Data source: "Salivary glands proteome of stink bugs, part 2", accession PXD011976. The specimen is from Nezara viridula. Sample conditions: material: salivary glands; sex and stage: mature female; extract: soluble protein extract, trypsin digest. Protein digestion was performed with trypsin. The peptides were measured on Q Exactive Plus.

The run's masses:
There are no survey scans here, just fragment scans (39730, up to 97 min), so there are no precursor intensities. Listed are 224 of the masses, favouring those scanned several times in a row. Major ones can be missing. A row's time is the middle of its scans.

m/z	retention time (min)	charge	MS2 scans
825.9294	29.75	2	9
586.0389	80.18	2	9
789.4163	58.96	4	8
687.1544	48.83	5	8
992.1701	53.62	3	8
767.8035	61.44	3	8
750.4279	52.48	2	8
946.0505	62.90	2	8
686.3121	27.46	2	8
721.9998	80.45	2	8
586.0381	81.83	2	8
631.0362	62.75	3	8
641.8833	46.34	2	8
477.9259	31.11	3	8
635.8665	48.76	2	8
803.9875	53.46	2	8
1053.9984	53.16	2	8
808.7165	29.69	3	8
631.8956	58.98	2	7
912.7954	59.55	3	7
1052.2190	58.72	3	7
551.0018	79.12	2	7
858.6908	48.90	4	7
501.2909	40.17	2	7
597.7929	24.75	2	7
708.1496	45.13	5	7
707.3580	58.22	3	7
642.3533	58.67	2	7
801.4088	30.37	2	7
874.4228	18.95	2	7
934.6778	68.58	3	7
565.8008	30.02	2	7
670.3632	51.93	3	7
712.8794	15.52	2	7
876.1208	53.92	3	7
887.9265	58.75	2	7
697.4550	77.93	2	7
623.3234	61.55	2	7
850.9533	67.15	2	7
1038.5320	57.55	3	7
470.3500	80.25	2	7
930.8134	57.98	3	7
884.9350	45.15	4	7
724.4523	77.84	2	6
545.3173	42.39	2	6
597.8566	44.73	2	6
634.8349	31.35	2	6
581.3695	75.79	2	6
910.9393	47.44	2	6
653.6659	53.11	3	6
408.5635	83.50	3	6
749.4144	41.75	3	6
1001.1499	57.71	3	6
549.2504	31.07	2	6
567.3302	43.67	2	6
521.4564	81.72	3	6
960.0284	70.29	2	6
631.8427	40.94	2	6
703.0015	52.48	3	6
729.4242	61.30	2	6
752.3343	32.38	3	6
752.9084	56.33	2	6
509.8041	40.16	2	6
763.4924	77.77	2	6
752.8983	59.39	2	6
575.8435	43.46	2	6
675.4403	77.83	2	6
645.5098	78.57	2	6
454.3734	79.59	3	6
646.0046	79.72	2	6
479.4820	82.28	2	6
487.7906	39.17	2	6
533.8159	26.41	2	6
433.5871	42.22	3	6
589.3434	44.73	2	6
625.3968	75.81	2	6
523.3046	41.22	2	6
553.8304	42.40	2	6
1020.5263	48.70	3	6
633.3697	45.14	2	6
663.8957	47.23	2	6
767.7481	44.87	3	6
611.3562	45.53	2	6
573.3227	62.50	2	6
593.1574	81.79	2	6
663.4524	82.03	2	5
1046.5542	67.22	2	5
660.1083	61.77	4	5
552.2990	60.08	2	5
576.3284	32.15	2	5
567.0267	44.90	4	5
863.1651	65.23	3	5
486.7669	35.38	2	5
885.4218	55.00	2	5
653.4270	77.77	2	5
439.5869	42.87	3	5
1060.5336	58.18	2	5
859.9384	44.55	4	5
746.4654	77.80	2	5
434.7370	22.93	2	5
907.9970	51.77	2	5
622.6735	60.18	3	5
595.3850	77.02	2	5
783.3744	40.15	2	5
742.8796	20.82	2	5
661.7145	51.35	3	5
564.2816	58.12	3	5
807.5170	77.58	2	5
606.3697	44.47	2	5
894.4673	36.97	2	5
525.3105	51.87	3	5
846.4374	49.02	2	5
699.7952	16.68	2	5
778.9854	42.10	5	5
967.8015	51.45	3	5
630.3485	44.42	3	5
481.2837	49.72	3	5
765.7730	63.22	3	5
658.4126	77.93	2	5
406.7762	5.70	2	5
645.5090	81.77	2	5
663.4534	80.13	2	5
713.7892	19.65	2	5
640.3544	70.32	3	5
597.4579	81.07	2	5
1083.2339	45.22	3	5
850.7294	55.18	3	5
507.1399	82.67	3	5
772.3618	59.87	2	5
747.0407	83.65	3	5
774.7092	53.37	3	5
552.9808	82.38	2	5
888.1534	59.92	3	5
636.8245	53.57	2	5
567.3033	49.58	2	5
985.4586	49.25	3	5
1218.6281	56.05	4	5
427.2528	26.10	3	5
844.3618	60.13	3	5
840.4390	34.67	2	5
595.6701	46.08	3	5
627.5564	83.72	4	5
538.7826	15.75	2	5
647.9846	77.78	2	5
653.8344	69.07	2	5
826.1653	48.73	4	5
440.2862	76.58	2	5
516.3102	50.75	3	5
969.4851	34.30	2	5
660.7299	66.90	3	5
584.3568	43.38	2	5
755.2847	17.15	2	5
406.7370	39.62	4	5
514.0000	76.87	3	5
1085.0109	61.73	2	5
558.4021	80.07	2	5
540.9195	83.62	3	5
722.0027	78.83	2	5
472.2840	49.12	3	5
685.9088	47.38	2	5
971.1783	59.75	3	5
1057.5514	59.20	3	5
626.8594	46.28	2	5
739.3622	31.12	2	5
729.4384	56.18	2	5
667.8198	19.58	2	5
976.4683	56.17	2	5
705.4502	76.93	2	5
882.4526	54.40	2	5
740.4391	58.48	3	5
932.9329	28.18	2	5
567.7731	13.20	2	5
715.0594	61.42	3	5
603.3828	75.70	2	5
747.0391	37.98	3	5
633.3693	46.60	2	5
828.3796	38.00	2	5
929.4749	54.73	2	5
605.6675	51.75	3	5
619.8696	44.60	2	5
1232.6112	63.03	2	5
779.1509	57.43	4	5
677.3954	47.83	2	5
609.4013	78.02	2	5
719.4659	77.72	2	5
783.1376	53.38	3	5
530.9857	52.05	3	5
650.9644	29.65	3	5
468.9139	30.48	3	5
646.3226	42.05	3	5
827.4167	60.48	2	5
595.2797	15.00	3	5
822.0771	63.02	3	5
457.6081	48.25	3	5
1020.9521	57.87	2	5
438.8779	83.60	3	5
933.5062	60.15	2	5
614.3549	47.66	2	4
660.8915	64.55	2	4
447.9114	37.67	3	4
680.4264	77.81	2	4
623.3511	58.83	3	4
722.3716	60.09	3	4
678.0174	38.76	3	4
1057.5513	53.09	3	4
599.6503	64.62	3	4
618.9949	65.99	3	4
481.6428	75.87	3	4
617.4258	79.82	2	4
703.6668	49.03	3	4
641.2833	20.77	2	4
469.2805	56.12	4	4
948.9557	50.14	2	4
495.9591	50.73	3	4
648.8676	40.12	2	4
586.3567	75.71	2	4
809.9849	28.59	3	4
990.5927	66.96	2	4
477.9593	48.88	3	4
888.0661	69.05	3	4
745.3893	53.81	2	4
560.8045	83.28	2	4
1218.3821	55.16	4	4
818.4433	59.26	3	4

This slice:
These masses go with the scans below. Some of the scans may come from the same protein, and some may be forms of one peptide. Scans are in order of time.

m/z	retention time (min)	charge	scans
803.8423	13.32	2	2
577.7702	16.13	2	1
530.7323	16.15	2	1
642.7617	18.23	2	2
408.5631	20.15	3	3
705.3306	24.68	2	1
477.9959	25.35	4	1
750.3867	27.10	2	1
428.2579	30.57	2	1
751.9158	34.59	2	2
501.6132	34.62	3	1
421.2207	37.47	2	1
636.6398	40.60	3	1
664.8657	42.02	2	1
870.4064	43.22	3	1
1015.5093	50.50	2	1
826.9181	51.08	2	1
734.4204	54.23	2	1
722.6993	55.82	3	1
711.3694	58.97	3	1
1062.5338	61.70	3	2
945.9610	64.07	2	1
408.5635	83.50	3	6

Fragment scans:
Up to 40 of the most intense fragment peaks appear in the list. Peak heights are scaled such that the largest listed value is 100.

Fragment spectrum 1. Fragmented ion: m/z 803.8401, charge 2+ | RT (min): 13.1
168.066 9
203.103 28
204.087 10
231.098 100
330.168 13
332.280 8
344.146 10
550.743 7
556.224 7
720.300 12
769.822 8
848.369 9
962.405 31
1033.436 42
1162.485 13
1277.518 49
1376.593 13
Peak labels: a(2) at 203.103 | b(2) at 231.098 | b(3) at 330.168 | internal EVD at 344.146 | b(5)-H2O at 556.224 | y(6) at 720.300 | y(7) at 848.369 | y(8) at 962.405 | y(9) at 1033.436 | y(10) at 1162.485 | y(11) at 1277.518 | y(12) at 1376.593
Rank 1: TEVDEANQDEEEAK (confidence 99%)
Source protein: RAVE complex protein Rav1 C-terminal domain-containing protein (NEZAVI_LOCUS7382, A0A9P0ML42)

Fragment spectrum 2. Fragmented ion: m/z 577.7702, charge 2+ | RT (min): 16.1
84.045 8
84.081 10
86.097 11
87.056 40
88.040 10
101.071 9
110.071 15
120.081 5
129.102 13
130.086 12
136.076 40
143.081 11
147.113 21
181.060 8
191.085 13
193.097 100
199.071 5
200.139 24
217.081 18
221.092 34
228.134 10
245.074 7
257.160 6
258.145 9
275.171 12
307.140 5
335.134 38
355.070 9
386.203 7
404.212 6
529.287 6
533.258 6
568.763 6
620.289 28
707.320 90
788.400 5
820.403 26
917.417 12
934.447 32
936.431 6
Peak labels: Imm-E-H2O at 84.045 | Imm-K-NH3 at 84.081 | Imm-L/I at 86.097 | Imm-N at 87.056 | Imm-Q at 101.071 | y(1)-H2O at 129.102 | y(1)-NH3 at 130.086 | Imm-Y at 136.076 | y(1) at 147.113 | a(2) at 193.097 | internal SE-H2O at 199.071 | internal NL-CO at 200.139 | internal SE at 217.081 | b(2) at 221.092 | internal NL at 228.134 | y(2)-H2O at 257.160 | y(2)-NH3 at 258.145 | y(2) at 275.171 | a(3) at 307.140 | b(3) at 335.134 | y(3)-H2O at 386.203 | y(3) at 404.212 | y(4) at 533.258 | precursor-H2O 2+ at 568.763 | y(5) at 620.289 | y(6) at 707.320 | y(7) at 820.403 | y(8)-NH3 at 917.417 | y(8) at 934.447
Rank 1: GYNLSSEEQK (confidence 99%)
Source protein: Acyl-coenzyme A oxidase (NEZAVI_LOCUS11279, A0A9P0MT78)

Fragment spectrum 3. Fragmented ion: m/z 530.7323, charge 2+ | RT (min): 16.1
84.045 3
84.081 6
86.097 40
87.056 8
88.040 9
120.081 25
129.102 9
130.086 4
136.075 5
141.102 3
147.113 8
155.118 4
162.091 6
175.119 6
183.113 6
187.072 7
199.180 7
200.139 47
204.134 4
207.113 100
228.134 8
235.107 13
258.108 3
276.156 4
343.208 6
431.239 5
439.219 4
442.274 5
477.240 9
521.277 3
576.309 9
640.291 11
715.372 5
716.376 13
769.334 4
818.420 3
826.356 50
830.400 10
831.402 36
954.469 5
Peak labels: Imm-E-H2O at 84.045 | Imm-K-NH3 at 84.081 | Imm-N at 87.056 | Imm-F at 120.081 | y(1)-H2O at 129.102 | y(1)-NH3 at 130.086 | Imm-Y at 136.075 | y(1) at 147.113 | internal GE at 187.072 | a(2) at 207.113 | b(2) at 235.107 | y(2) at 276.156 | y(3) at 439.219 | y(5) at 640.291 | y(6) at 769.334 | y(7) at 826.356
Rank 1: SFGESNYEK (confidence 99%)
Source protein: Acyl-coenzyme A oxidase (NEZAVI_LOCUS11279, A0A9P0MT78)

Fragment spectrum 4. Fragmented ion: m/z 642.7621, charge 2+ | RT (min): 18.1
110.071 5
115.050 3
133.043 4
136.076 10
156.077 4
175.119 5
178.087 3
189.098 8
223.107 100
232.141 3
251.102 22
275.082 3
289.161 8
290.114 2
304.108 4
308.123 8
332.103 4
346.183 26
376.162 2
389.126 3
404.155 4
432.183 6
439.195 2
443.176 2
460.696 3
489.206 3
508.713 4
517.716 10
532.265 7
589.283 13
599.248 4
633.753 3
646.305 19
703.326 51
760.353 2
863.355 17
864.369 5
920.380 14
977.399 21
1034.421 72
Peak labels: internal GG at 115.050 | Imm-C(cam) at 133.043 | Imm-Y at 136.076 | y(1) at 175.119 | a(2) at 223.107 | y(2) at 232.141 | b(2) at 251.102 | internal GGC[+57.0215] at 275.082 | y(3) at 289.161 | b(3)-H2O at 290.114 | b(3) at 308.123 | internal GGGC[+57.0215] at 332.103 | y(4) at 346.183 | b(5)-H2O at 404.155 | y(9) 2+ at 432.183 | y(10) 2+ at 460.696 | y(11) 2+ at 489.206 | y(12) 2+ at 517.716 | y(5) at 532.265 | y(6) at 589.283 | y(13) 2+ at 599.248 | precursor-H2O 2+ at 633.753 | y(7) at 646.305 | y(8) at 703.326 | y(9) at 863.355 | y(10) at 920.380 | y(11) at 977.399 | y(12) at 1034.421
Rank 1: SYGGGC[+57.0215]GGGWGGGR (confidence 99%)
Source protein: Neuropeptide (NEZAVI_LOCUS11616, A0A9P0MS26)

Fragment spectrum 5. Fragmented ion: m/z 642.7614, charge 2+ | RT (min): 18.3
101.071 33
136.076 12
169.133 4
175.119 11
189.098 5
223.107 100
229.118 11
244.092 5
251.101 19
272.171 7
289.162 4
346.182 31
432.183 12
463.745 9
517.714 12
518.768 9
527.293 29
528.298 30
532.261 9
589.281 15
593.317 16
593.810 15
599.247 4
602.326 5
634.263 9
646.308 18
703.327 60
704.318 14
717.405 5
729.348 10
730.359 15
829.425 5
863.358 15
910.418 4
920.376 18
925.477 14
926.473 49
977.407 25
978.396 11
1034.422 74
Same precursor as scan 4 and at about the same time. The peaks in common include scan 4's y(8), y(9), y(9) 2+, y(10), y(11), y(12), y(12) 2+ and y(13) 2+.
Peak labels: Imm-Y at 136.076 | y(1) at 175.119 | a(2) at 223.107 | b(2) at 251.101 | y(3) at 289.162 | y(4) at 346.182 | y(9) 2+ at 432.183 | y(12) 2+ at 517.714 | y(5) at 532.261 | y(6) at 589.281 | y(13) 2+ at 599.247 | y(7) at 646.308 | y(8) at 703.327 | y(9) at 863.358 | y(10) at 920.376 | y(11) at 977.407 | y(12) at 1034.422
Rank 1: SYGGGC[+57.0215]GGGWGGGR (confidence 99%)
Source protein: Neuropeptide (NEZAVI_LOCUS11616, A0A9P0MS26)

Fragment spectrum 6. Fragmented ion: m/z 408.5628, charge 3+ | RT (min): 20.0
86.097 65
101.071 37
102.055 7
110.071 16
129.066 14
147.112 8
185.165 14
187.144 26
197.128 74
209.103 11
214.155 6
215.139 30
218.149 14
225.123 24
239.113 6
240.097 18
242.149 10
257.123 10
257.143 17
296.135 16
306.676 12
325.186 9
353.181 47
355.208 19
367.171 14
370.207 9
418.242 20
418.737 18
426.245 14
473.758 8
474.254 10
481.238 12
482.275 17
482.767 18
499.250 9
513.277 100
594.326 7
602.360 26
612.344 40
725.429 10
Peak labels: Imm-L/I at 86.097 | a(1) at 101.071 | Imm-E at 102.055 | Imm-H at 110.071 | y(1) at 147.112 | y(2) at 218.149 | b(2)-H2O at 239.113 | b(2)-NH3 at 240.097 | b(2) at 257.123 | b(3)-NH3 at 353.181 | b(3) at 370.207 | y(7)-H2O 2+ at 418.737 | precursor 2+ at 612.344
Rank 1: QQLKEIHEAK (confidence 25%); or QQLEKIHEAK (confidence 5%)
The peaks leave doubt about the order of one residue pair.
Source protein: Trichohyalin-plectin-homology domain-containing protein (NEZAVI_LOCUS1586, A0A9P0E283), if the peptide is right

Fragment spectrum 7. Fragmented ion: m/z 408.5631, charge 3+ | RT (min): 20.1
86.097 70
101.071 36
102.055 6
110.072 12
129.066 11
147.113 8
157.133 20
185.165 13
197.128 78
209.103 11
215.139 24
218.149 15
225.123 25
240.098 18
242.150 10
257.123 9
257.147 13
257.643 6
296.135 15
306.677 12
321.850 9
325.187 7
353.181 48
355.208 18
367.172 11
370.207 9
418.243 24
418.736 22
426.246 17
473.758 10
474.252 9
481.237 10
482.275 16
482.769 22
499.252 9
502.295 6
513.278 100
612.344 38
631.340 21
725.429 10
Peak labels: none made
Rank 1: none found

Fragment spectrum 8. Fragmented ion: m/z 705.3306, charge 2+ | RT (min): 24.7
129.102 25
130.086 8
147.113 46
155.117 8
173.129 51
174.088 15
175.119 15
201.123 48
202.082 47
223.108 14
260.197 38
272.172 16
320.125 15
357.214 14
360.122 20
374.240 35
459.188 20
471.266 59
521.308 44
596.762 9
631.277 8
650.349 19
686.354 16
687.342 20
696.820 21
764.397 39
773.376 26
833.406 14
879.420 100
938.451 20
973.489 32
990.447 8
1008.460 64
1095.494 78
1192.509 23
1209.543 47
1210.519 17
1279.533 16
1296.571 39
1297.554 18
Peak labels: y(1)-H2O at 129.102 | y(1)-NH3 at 130.086 | y(1) at 147.113 | a(2) at 173.129 | internal SN-CO at 174.088 | b(2) at 201.123 | internal SN at 202.082 | y(2) at 260.197 | y(3)-NH3 at 357.214 | y(3) at 374.240 | y(4) at 521.308 | y(10)-NH3 2+ at 596.762 | y(5) at 650.349 | precursor-NH3 2+ at 696.820 | y(6) at 764.397 | y(7) at 879.420 | y(8)-H2O at 990.447 | y(8) at 1008.460 | y(9) at 1095.494 | y(10)-NH3 at 1192.509 | y(10) at 1209.543 | y(11)-NH3 at 1279.533 | y(11) at 1296.571
Rank 1: LSNSEDNEFNLK (confidence 99%)
Source protein: Acyl-coenzyme A oxidase (NEZAVI_LOCUS11279, A0A9P0MT78)

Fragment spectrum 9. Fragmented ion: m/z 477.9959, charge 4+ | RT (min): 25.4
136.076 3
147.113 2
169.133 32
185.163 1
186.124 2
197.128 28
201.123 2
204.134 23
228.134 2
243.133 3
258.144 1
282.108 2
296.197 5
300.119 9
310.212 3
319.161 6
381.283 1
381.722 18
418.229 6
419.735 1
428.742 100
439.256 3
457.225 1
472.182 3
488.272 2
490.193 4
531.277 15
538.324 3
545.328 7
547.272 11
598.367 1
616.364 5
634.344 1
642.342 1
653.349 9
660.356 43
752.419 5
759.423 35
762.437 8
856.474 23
Peak labels: none made
Rank 1: none found
Some peaks fit a peptide that may have been co-isolated: VPVLEVDGK [z=2] - y(1) at 147.113 | b(2) at 197.128 | y(2) at 204.134 | b(3) at 296.197 | y(3) at 319.161 | y(4) at 418.229 | b(5) at 538.324 | y(5) at 547.272 | y(6) at 660.356 | b(7) at 752.419 | y(7) at 759.423 | y(8) at 856.474

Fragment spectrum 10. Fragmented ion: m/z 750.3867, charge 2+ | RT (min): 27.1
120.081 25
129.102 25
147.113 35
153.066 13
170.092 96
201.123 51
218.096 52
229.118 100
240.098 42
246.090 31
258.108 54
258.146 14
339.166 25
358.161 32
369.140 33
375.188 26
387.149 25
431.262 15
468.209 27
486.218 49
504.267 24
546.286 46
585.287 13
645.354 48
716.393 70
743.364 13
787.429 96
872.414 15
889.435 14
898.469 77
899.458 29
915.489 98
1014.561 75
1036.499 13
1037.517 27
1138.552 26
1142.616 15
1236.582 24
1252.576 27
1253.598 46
Peak labels: y(1)-H2O at 129.102 | y(1) at 147.113 | a(2) at 201.123 | b(2) at 229.118 | internal EQ-H2O at 240.098 | internal EQ at 258.108 | b(3) at 358.161 | internal EEQ-H2O at 369.140 | internal EEQ at 387.149 | y(4) at 431.262 | b(4)-H2O at 468.209 | b(4) at 486.218 | y(5) at 546.286 | b(5) at 585.287 | y(6) at 645.354 | y(7) at 716.393 | y(8) at 787.429 | y(9)-NH3 at 898.469 | y(9) at 915.489 | y(10) at 1014.561 | y(11) at 1142.616 | b(12)-H2O at 1236.582
Rank 1: VEEQVQAAVDNAVK (confidence 99%)
Source protein: Hydroxysteroid dehydrogenase-like protein 2 (NEZAVI_LOCUS10349, A0A9P0HFZ5)

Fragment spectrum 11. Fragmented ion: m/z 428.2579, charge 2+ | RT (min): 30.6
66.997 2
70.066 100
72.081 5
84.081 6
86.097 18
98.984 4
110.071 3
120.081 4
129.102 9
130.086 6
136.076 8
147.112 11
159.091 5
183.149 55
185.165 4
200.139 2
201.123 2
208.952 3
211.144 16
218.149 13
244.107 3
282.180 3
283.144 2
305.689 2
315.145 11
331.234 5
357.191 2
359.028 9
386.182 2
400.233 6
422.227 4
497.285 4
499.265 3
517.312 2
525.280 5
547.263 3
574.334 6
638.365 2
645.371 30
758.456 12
Peak labels: Imm-P at 70.066 | Imm-K-NH3 at 84.081 | Imm-L/I at 86.097 | y(1)-H2O at 129.102 | y(1)-NH3 at 130.086 | y(1) at 147.112 | Imm-W at 159.091 | a(2) at 183.149 | y(2)-H2O at 200.139 | y(2)-NH3 at 201.123 | b(2) at 211.144 | y(2) at 218.149 | internal GW at 244.107 | b(3) at 282.180 | internal AGW at 315.145 | y(3) at 331.234 | internal GWI at 357.191 | a(5) at 497.285 | y(4) at 517.312 | b(5) at 525.280 | y(5) at 574.334 | b(6) at 638.365 | y(6) at 645.371 | y(7) at 758.456
Rank 1: PLAGWIAK (confidence 99%)
Source protein: Acyl-coenzyme A oxidase (NEZAVI_LOCUS11279, A0A9P0MT78)

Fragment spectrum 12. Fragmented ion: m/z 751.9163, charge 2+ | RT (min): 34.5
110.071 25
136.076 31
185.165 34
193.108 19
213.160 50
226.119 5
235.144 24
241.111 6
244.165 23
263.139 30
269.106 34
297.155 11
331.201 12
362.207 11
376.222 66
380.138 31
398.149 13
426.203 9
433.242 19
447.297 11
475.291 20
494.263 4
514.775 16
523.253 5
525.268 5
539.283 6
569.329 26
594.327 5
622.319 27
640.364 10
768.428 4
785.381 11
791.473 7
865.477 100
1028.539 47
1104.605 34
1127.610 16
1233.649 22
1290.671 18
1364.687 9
Peak labels: Imm-Y at 136.076 | a(2) at 185.165 | b(2) at 213.160 | internal PQ at 226.119 | internal VY-CO at 235.144 | y(2) at 244.165 | internal VY at 263.139 | internal PQA at 297.155 | internal VYV at 362.207 | b(3) at 376.222 | internal YVY at 426.203 | y(8) 2+ at 433.242 | a(4) at 447.297 | b(4) at 475.291 | y(9) 2+ at 514.775 | internal YVYP at 523.253 | internal VYVY at 525.268 | y(5) at 569.329 | internal PQAPEV at 622.319 | y(6) at 640.364 | y(7) at 768.428 | y(8) at 865.477 | y(9) at 1028.539 | y(10) at 1127.610 | y(11) at 1290.671
Rank 1: IVYVYPQAPEVPK (confidence 99%)
Source protein: Neuropeptide (NEZAVI_LOCUS11616, A0A9P0MS26)

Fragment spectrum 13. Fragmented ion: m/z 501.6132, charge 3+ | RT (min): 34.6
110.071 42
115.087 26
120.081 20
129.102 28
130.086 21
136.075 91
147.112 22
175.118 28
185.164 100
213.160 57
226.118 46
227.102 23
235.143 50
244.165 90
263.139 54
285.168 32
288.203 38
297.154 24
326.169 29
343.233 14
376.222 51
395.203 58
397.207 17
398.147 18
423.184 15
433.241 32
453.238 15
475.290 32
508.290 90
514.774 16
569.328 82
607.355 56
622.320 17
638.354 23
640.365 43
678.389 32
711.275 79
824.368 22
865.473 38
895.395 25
Same neutral mass as scan 12, in a different charge state and at about the same time. The peaks in common include that scan's b(3), b(4), y(2), y(5), y(6), y(8), y(8) 2+ and y(9) 2+.
Peak labels: y(1)-H2O at 129.102 | y(1)-NH3 at 130.086 | Imm-Y at 136.075 | y(1) at 147.112 | a(2) at 185.164 | b(2) at 213.160 | internal PQ at 226.118 | internal PE at 227.102 | internal VY-CO at 235.143 | y(2) at 244.165 | internal VY at 263.139 | y(5) 2+ at 285.168 | internal PQA at 297.154 | internal PEV at 326.169 | y(3) at 343.233 | b(3) at 376.222 | internal APEV at 397.207 | y(8) 2+ at 433.241 | b(4) at 475.290 | y(9) 2+ at 514.774 | y(5) at 569.328 | internal PQAPEV at 622.320 | b(5) at 638.354 | y(6) at 640.365 | y(8) at 865.473
Rank 1: IVYVYPQAPEVPK (confidence 99%)
Source protein: Neuropeptide (NEZAVI_LOCUS11616, A0A9P0MS26)
Apparently also in the isolation window: HMEPTDLAVIYGR [z=3] - y(1) at 175.118 | y(3) at 395.203 | b(3) at 398.147 | y(4) at 508.290 | y(5) at 607.355 | y(6) at 678.389 | b(6) at 711.275 | b(8) at 895.395

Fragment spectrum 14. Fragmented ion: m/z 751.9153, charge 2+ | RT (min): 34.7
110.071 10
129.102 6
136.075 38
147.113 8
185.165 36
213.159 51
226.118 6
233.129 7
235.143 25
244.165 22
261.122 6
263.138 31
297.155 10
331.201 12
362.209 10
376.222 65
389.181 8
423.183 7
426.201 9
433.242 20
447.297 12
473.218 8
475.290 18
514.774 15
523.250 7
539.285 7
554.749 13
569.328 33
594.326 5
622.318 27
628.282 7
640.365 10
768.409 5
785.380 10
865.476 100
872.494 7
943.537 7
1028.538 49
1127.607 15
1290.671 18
Same neutral mass as scan 13, at another charge and at about the same time. Recurring here: that scan's b(4), y(1), y(2), y(5), y(6), y(8), y(8) 2+ and y(9) 2+.
Peak labels: y(1)-H2O at 129.102 | Imm-Y at 136.075 | y(1) at 147.113 | a(2) at 185.165 | b(2) at 213.159 | internal PQ at 226.118 | internal YP-CO at 233.129 | internal VY-CO at 235.143 | y(2) at 244.165 | internal YP at 261.122 | internal VY at 263.138 | internal PQA at 297.155 | internal VYV at 362.209 | b(3) at 376.222 | internal YPQ at 389.181 | internal YVY at 426.201 | y(8) 2+ at 433.242 | a(4) at 447.297 | b(4) at 475.290 | y(9) 2+ at 514.774 | internal PQAPE at 523.250 | y(5) at 569.328 | internal PQAPEV at 622.318 | y(6) at 640.365 | y(8) at 865.476 | y(9) at 1028.538 | y(10) at 1127.607 | y(11) at 1290.671
Rank 1: IVYVYPQAPEVPK (confidence 99%)
Source protein: Neuropeptide (NEZAVI_LOCUS11616, A0A9P0MS26)

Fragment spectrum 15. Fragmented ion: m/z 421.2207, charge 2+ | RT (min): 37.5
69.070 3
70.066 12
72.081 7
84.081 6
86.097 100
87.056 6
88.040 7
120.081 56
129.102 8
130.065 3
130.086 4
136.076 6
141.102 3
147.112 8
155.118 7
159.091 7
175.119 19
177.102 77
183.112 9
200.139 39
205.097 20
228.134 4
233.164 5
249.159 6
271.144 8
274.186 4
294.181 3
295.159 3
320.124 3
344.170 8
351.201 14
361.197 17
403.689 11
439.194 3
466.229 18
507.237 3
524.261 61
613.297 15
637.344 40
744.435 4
Peak labels: none made
Rank 1: unidentified

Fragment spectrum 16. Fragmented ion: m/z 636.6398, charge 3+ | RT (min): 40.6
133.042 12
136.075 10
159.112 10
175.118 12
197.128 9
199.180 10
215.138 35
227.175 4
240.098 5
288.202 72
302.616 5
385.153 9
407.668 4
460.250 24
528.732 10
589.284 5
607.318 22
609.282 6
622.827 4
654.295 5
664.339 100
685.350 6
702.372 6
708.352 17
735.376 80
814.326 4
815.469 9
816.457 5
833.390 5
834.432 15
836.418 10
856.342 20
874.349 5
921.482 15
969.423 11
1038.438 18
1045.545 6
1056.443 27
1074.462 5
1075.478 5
Peak labels: Imm-C(cam) at 133.042 | Imm-Y at 136.075 | y(1) at 175.118 | a(2) at 215.138 | y(2) at 288.202 | b(3)-H2O at 385.153 | y(4) at 460.250 | b(10)-H2O 2+ at 528.732 | y(5) at 607.318 | y(6) at 664.339 | y(7) at 735.376 | y(16) 2+ at 833.390 | b(8)-H2O at 856.342 | b(8) at 874.349 | y(9) at 921.482 | b(9)-H2O at 969.423 | b(10)-H2O at 1056.443 | b(10) at 1074.462
Rank 1: EIC[+57.0215]GGHGYLSVAGFGDLR (confidence 99%)
Source protein: Acyl-coenzyme A oxidase (NEZAVI_LOCUS11279, A0A9P0MT78)

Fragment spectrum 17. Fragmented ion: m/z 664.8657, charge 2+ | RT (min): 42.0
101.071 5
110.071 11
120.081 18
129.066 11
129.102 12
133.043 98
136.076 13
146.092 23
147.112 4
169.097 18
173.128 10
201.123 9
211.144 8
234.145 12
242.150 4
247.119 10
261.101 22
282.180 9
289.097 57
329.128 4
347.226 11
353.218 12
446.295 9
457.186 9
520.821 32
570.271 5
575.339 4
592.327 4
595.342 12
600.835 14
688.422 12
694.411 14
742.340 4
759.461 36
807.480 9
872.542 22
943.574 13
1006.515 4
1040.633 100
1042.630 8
Peak labels: a(2) at 101.071 | b(2) at 129.066 | y(1)-H2O at 129.102 | Imm-C(cam) at 133.043 | y(1) at 147.112 | internal PA at 169.097 | internal LS-CO at 173.128 | internal LS at 201.123 | y(2) at 234.145 | a(3) at 261.101 | internal PAL at 282.180 | b(3) at 289.097 | internal C[+57.0215]PA at 329.128 | y(3) at 347.226 | internal PALA at 353.218 | y(4) at 446.295 | b(5) at 457.186 | y(10) 2+ at 520.821 | b(6) at 570.271 | y(5) at 575.339 | y(11)-NH3 2+ at 592.327 | internal PALALE at 595.342 | y(11) 2+ at 600.835 | y(6) at 688.422 | y(7) at 759.461 | y(8) at 872.542 | y(9) at 943.574 | y(10) at 1040.633
Rank 1: AGC[+57.0215]PALALEVLSK (confidence 99%)
Source protein: RAVE complex protein Rav1 C-terminal domain-containing protein (NEZAVI_LOCUS7382, A0A9P0ML42)

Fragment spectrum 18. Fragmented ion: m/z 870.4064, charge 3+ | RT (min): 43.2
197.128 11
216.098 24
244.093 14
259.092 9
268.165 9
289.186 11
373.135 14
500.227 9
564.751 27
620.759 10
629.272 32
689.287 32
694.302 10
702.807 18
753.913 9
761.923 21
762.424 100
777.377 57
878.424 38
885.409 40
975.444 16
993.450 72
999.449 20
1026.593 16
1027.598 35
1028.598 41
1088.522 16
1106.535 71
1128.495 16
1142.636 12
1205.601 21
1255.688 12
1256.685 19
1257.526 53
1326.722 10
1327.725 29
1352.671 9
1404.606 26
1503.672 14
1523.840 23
Peak labels: internal PV at 197.128 | internal NE-CO at 216.098 | internal NE at 244.093 | internal EE at 259.092 | y(3) at 289.186 | internal NEE at 373.135 | b(9) 2+ at 500.227 | b(10) 2+ at 564.751 | b(11)-NH3 2+ at 620.759 | b(11) 2+ at 629.272 | b(6) at 689.287 | b(12) 2+ at 702.807 | y(7) at 777.377 | y(8) at 878.424 | b(8) at 885.409 | y(9)-H2O at 975.444 | y(9) at 993.450 | b(9) at 999.449 | y(10)-H2O at 1088.522 | y(10) at 1106.535 | b(10) at 1128.495 | y(11) at 1205.601 | b(11) at 1257.526 | y(12) at 1352.671 | b(12) at 1404.606 | b(13) at 1503.672
Rank 1: TTAHYDPVNEEFVLDTPDFEAAK (confidence 99%)
Source protein: Acyl-coenzyme A oxidase (NEZAVI_LOCUS11279, A0A9P0MT78)

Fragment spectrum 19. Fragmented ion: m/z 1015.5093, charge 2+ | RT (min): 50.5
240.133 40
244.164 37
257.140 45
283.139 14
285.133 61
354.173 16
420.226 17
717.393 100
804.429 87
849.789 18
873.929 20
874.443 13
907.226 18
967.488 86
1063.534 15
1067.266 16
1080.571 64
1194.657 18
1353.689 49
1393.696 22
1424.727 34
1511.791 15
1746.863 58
Peak labels: b(3)-H2O at 240.133 | y(3) at 420.226 | y(6) at 717.393 | y(7) at 804.429 | y(8) at 967.488 | b(10) at 1063.534 | y(9) at 1080.571 | y(11) at 1353.689 | y(12) at 1424.727
Rank 1: ASVFNSAC[+57.0215]LLYSPSLC[+57.0215]LK (confidence 90%)
Source protein: Acyl-coenzyme A oxidase (NEZAVI_LOCUS11279, A0A9P0MT78)

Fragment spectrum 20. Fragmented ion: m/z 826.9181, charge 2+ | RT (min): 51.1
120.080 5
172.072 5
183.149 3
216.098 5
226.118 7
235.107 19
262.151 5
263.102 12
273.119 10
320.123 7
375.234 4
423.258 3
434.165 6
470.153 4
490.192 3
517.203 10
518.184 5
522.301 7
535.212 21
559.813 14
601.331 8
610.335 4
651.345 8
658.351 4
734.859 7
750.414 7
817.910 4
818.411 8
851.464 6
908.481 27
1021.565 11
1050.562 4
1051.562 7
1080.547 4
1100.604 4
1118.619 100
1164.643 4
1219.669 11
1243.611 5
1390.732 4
Peak labels: Imm-F at 120.080 | internal GN at 172.072 | internal NT at 216.098 | a(2) at 235.107 | y(2) at 262.151 | b(2) at 263.102 | internal GNT at 273.119 | b(3) at 320.123 | y(3) at 375.234 | b(4) at 434.165 | b(5)-H2O at 517.203 | b(5)-NH3 at 518.184 | y(4) at 522.301 | b(5) at 535.212 | y(10) 2+ at 559.813 | y(11)-H2O 2+ at 601.331 | y(11) 2+ at 610.335 | y(5) at 651.345 | y(12)-H2O 2+ at 658.351 | y(6) at 750.414 | precursor-H2O 2+ at 817.910 | precursor-NH3 2+ at 818.411 | y(7) at 851.464 | y(8) at 908.481 | y(9) at 1021.565 | y(10)-H2O at 1100.604 | y(10) at 1118.619 | y(11) at 1219.669 | y(13) at 1390.732
Rank 1: DFGNTPLGTVEFLSR (confidence 99%)
Source protein: Acyl-coenzyme A oxidase (NEZAVI_LOCUS11279, A0A9P0MT78)

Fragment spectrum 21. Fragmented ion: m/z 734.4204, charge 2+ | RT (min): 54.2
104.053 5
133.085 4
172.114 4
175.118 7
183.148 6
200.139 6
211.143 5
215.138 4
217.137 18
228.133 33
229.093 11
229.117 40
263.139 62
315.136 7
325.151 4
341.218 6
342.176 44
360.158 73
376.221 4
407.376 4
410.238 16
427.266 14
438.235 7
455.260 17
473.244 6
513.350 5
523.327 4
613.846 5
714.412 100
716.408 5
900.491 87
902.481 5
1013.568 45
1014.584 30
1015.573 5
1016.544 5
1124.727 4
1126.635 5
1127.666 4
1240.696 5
Peak labels: y(1) at 175.118 | a(2) at 200.139 | b(2) at 228.133 | internal NN at 229.093 | b(3)-NH3 at 325.151 | internal NLL at 341.218 | b(3) at 342.176 | a(4) at 427.266 | b(4)-NH3 at 438.235 | b(4) at 455.260 | y(6) at 714.412 | y(7) at 900.491 | y(8) at 1013.568 | y(10) at 1240.696
Rank 1: LNNLLWPSILER (confidence 98%)
Source protein: Bifunctional coenzyme A synthase (NEZAVI_LOCUS7210, A0A9P0MG08)

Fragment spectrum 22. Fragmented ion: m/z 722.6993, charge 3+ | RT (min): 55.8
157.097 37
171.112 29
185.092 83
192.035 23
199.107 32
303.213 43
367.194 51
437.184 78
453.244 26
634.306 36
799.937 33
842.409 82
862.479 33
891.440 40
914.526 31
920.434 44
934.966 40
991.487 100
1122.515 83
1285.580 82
Peak labels: a(2) at 157.097 | internal VA at 171.112 | b(2) at 185.092 | y(2) at 303.213 | b(4)-H2O at 367.194 | y(5) at 634.306 | y(17) 2+ at 891.440 | y(8) at 920.434 | y(18) 2+ at 934.966 | y(9) at 991.487 | y(10) at 1122.515 | y(11) at 1285.580
Rank 1: SPISVAAAAIYMASQASEDKR (confidence 90%)
Source protein: Transcription initiation factor IIB (NEZAVI_LOCUS2804, A0A9P0H3K9)

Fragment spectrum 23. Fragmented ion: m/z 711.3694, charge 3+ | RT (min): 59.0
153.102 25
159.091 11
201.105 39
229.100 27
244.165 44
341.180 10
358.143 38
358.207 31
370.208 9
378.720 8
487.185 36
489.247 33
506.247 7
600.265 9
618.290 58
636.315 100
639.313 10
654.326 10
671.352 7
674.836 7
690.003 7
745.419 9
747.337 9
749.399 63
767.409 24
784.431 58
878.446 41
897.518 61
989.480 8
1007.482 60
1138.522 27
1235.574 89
Peak labels: Imm-W at 159.091 | internal PM-CO at 201.105 | internal PM at 229.100 | y(2) at 244.165 | y(3)-NH3 at 341.180 | internal PME at 358.143 | y(3) at 358.207 | internal PMEE at 487.185 | y(4) at 489.247 | internal PMEEI at 600.265 | y(10) 2+ at 618.290 | y(5) at 636.315 | b(5)-NH3 at 654.326 | b(5) at 671.352 | y(11) 2+ at 674.836 | internal PMEEIF at 747.337 | y(6) at 749.399 | b(6)-NH3 at 767.409 | b(6) at 784.431 | y(7) at 878.446 | b(7) at 897.518 | y(8)-H2O at 989.480 | y(8) at 1007.482 | y(9) at 1138.522 | y(10) at 1235.574
Rank 1: LKEWNLLPMEEIFMNPK (confidence 99%)
Source protein: Acyl-coenzyme A oxidase (NEZAVI_LOCUS11279, A0A9P0MT78)

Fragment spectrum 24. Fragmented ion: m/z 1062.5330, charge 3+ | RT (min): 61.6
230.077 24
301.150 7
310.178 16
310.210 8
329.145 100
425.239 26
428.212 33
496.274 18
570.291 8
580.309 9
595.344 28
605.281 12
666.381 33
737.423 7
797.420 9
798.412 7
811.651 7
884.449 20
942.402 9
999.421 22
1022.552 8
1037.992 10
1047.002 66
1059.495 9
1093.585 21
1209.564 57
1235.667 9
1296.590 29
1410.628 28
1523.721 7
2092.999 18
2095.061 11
Peak labels: b(2) at 230.077 | a(3) at 301.150 | y(2) at 310.178 | internal VPL at 310.210 | b(3) at 329.145 | internal PLVD at 425.239 | b(4) at 428.212 | internal PLVDA at 496.274 | internal PPDFI at 570.291 | y(5) at 580.309 | internal PLVDAV at 595.344 | y(11) 2+ at 605.281 | b(7) at 737.423 | y(8) at 942.402 | y(9) at 999.421 | b(10) at 1022.552 | y(19)-H2O 2+ at 1037.992 | y(19) 2+ at 1047.002 | b(11) at 1093.585 | y(11) at 1209.564 | y(12) at 1296.590 | y(13) at 1410.628 | y(14) at 1523.721 | y(19) at 2092.999
Rank 1: NDVVPLVDAVAPPDFILNSPLGC[+57.0215]SDGNVYK (confidence 90%)
Source protein: Acyl-coenzyme A oxidase (NEZAVI_LOCUS11279, A0A9P0MT78)

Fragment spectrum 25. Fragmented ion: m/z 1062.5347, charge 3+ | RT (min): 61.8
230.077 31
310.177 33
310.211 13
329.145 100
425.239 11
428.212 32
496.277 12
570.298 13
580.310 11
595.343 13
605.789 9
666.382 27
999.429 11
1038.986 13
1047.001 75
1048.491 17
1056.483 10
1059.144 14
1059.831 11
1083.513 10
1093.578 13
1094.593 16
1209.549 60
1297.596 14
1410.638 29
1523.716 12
The same precursor as scan 24 and at about the same time. Recurring here: scan 24's b(11), y(2), y(5), y(9), y(11), y(13), y(14) and y(19) 2+.
Peak labels: b(2) at 230.077 | y(2) at 310.177 | internal VPL at 310.211 | b(3) at 329.145 | internal PLVD at 425.239 | b(4) at 428.212 | internal PLVDA at 496.277 | y(5) at 580.310 | internal PLVDAV at 595.343 | y(9) at 999.429 | y(19) 2+ at 1047.001 | b(11) at 1093.578 | y(11) at 1209.549 | y(13) at 1410.638 | y(14) at 1523.716
Rank 1: NDVVPLVDAVAPPDFILNSPLGC[+57.0215]SDGNVYK (confidence 90%)
Source protein: Acyl-coenzyme A oxidase (NEZAVI_LOCUS11279, A0A9P0MT78)

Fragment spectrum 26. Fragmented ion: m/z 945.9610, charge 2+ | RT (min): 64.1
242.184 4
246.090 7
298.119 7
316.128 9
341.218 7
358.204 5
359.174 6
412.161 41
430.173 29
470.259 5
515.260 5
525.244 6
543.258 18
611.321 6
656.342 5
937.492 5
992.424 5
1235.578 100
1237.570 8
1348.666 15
Compared with scan 23, the neutral mass is about 241.18 Da lighter. The peaks in common include scan 23's y(3) and y(10). Shifted by that mass: that scan's b(5) to 430.173 (b(3) here), b(6) to 543.258 (b(4) here), b(7) to 656.342 (b(5) here).
Peak labels: internal MN at 246.090 | b(2)-H2O at 298.119 | b(2) at 316.128 | internal NLL at 341.218 | y(3) at 358.204 | b(3)-H2O at 412.161 | b(3) at 430.173 | a(4) at 515.260 | b(4)-H2O at 525.244 | b(4) at 543.258 | b(5) at 656.342 | y(10) at 1235.578 | y(11) at 1348.666
Rank 1: EWNLLPMEEIFMNPK (confidence 90%)
Source protein: Acyl-coenzyme A oxidase (NEZAVI_LOCUS11279, A0A9P0MT78)

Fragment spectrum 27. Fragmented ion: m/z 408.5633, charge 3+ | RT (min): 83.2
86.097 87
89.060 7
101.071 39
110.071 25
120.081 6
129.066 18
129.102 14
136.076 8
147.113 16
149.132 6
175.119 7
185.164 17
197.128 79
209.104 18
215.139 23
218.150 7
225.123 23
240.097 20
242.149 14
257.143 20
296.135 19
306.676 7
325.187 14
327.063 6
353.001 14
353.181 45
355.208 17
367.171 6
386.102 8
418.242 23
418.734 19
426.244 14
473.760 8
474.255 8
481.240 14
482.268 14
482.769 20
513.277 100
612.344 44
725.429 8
Peak labels: none made
Rank 1: unassigned

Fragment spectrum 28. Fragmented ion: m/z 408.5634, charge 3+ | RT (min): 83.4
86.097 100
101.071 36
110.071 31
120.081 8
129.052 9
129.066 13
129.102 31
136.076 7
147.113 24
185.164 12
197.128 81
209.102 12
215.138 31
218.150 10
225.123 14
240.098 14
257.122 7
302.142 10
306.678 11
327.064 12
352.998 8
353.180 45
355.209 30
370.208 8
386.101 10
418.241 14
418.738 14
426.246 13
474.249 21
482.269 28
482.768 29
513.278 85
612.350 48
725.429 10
Peak labels: Imm-L/I at 86.097 | a(1) at 101.071 | Imm-H at 110.071 | y(1)-H2O at 129.102 | y(1) at 147.113 | y(2) at 218.150 | b(2)-NH3 at 240.098 | b(2) at 257.122 | b(3)-NH3 at 353.180 | b(3) at 370.208 | y(7)-H2O 2+ at 418.738
Rank 1: QQLKEIHEAK (confidence 45%)
Source protein: Trichohyalin-plectin-homology domain-containing protein (NEZAVI_LOCUS1586, A0A9P0E283), if the peptide is right

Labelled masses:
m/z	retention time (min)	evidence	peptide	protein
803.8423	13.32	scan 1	TEVDEANQDEEEAK	RAVE complex protein Rav1 C-terminal domain-containing protein (A0A9P0ML42)
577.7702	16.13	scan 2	GYNLSSEEQK	Acyl-coenzyme A oxidase (A0A9P0MT78)
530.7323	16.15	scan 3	SFGESNYEK	Acyl-coenzyme A oxidase (A0A9P0MT78)
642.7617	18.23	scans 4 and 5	SYGGGC[+57.0215]GGGWGGGR	Neuropeptide (A0A9P0MS26)
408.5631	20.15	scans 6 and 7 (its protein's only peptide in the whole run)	QQLKEIHEAK (only a guess)	Trichohyalin-plectin-homology domain-containing protein (A0A9P0E283), if the peptide is right (rests on one peptide)
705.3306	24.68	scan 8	LSNSEDNEFNLK	Acyl-coenzyme A oxidase (A0A9P0MT78)
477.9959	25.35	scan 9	unknown	-
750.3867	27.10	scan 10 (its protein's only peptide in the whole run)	VEEQVQAAVDNAVK	Hydroxysteroid dehydrogenase-like protein 2 (A0A9P0HFZ5) (rests on one peptide)
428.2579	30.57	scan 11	PLAGWIAK	Acyl-coenzyme A oxidase (A0A9P0MT78)
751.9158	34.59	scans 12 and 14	IVYVYPQAPEVPK	Neuropeptide (A0A9P0MS26)
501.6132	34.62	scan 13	IVYVYPQAPEVPK	Neuropeptide (A0A9P0MS26)
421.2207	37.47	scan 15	unknown	-
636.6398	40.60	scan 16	EIC[+57.0215]GGHGYLSVAGFGDLR	Acyl-coenzyme A oxidase (A0A9P0MT78)
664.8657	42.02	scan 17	AGC[+57.0215]PALALEVLSK	RAVE complex protein Rav1 C-terminal domain-containing protein (A0A9P0ML42)
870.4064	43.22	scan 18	TTAHYDPVNEEFVLDTPDFEAAK	Acyl-coenzyme A oxidase (A0A9P0MT78)
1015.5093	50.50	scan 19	ASVFNSAC[+57.0215]LLYSPSLC[+57.0215]LK	Acyl-coenzyme A oxidase (A0A9P0MT78)
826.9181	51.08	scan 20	DFGNTPLGTVEFLSR	Acyl-coenzyme A oxidase (A0A9P0MT78)
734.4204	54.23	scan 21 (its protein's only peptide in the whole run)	LNNLLWPSILER	Bifunctional coenzyme A synthase (A0A9P0MG08) (rests on one peptide)
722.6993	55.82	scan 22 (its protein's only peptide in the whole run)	SPISVAAAAIYMASQASEDKR	Transcription initiation factor IIB (A0A9P0H3K9) (rests on one peptide)
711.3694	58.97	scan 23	LKEWNLLPMEEIFMNPK	Acyl-coenzyme A oxidase (A0A9P0MT78)
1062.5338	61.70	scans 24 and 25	NDVVPLVDAVAPPDFILNSPLGC[+57.0215]SDGNVYK	Acyl-coenzyme A oxidase (A0A9P0MT78)
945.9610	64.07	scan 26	EWNLLPMEEIFMNPK	Acyl-coenzyme A oxidase (A0A9P0MT78)
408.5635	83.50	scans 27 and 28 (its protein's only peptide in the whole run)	QQLKEIHEAK (only a guess)	Trichohyalin-plectin-homology domain-containing protein (A0A9P0E283), if the peptide is right (rests on one peptide)

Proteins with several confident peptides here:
- Scans 1 and 17: 2 peptides of RAVE complex protein Rav1 C-terminal domain-containing protein (NEZAVI_LOCUS7382, A0A9P0ML42). These scans cover residues 61-74 and 1279-1291 of its 1308 residues.
- Scans 2, 3, 8, 11, 16, 18, 19, 20, 23, 24, 25 and 26: 11 peptides of Acyl-coenzyme A oxidase (NEZAVI_LOCUS11279, A0A9P0MT78). These scans cover residues 58-67, 77-93, 95-112, 166-188, 378-386, 402-409, 417-434, 469-483, 528-539 and 625-654 of its 676 residues.
- Scans 4, 5, 12, 13 and 14: 2 peptides of Neuropeptide (NEZAVI_LOCUS11616, A0A9P0MS26). These scans cover residues 43-55 and 60-73 of its 88 residues.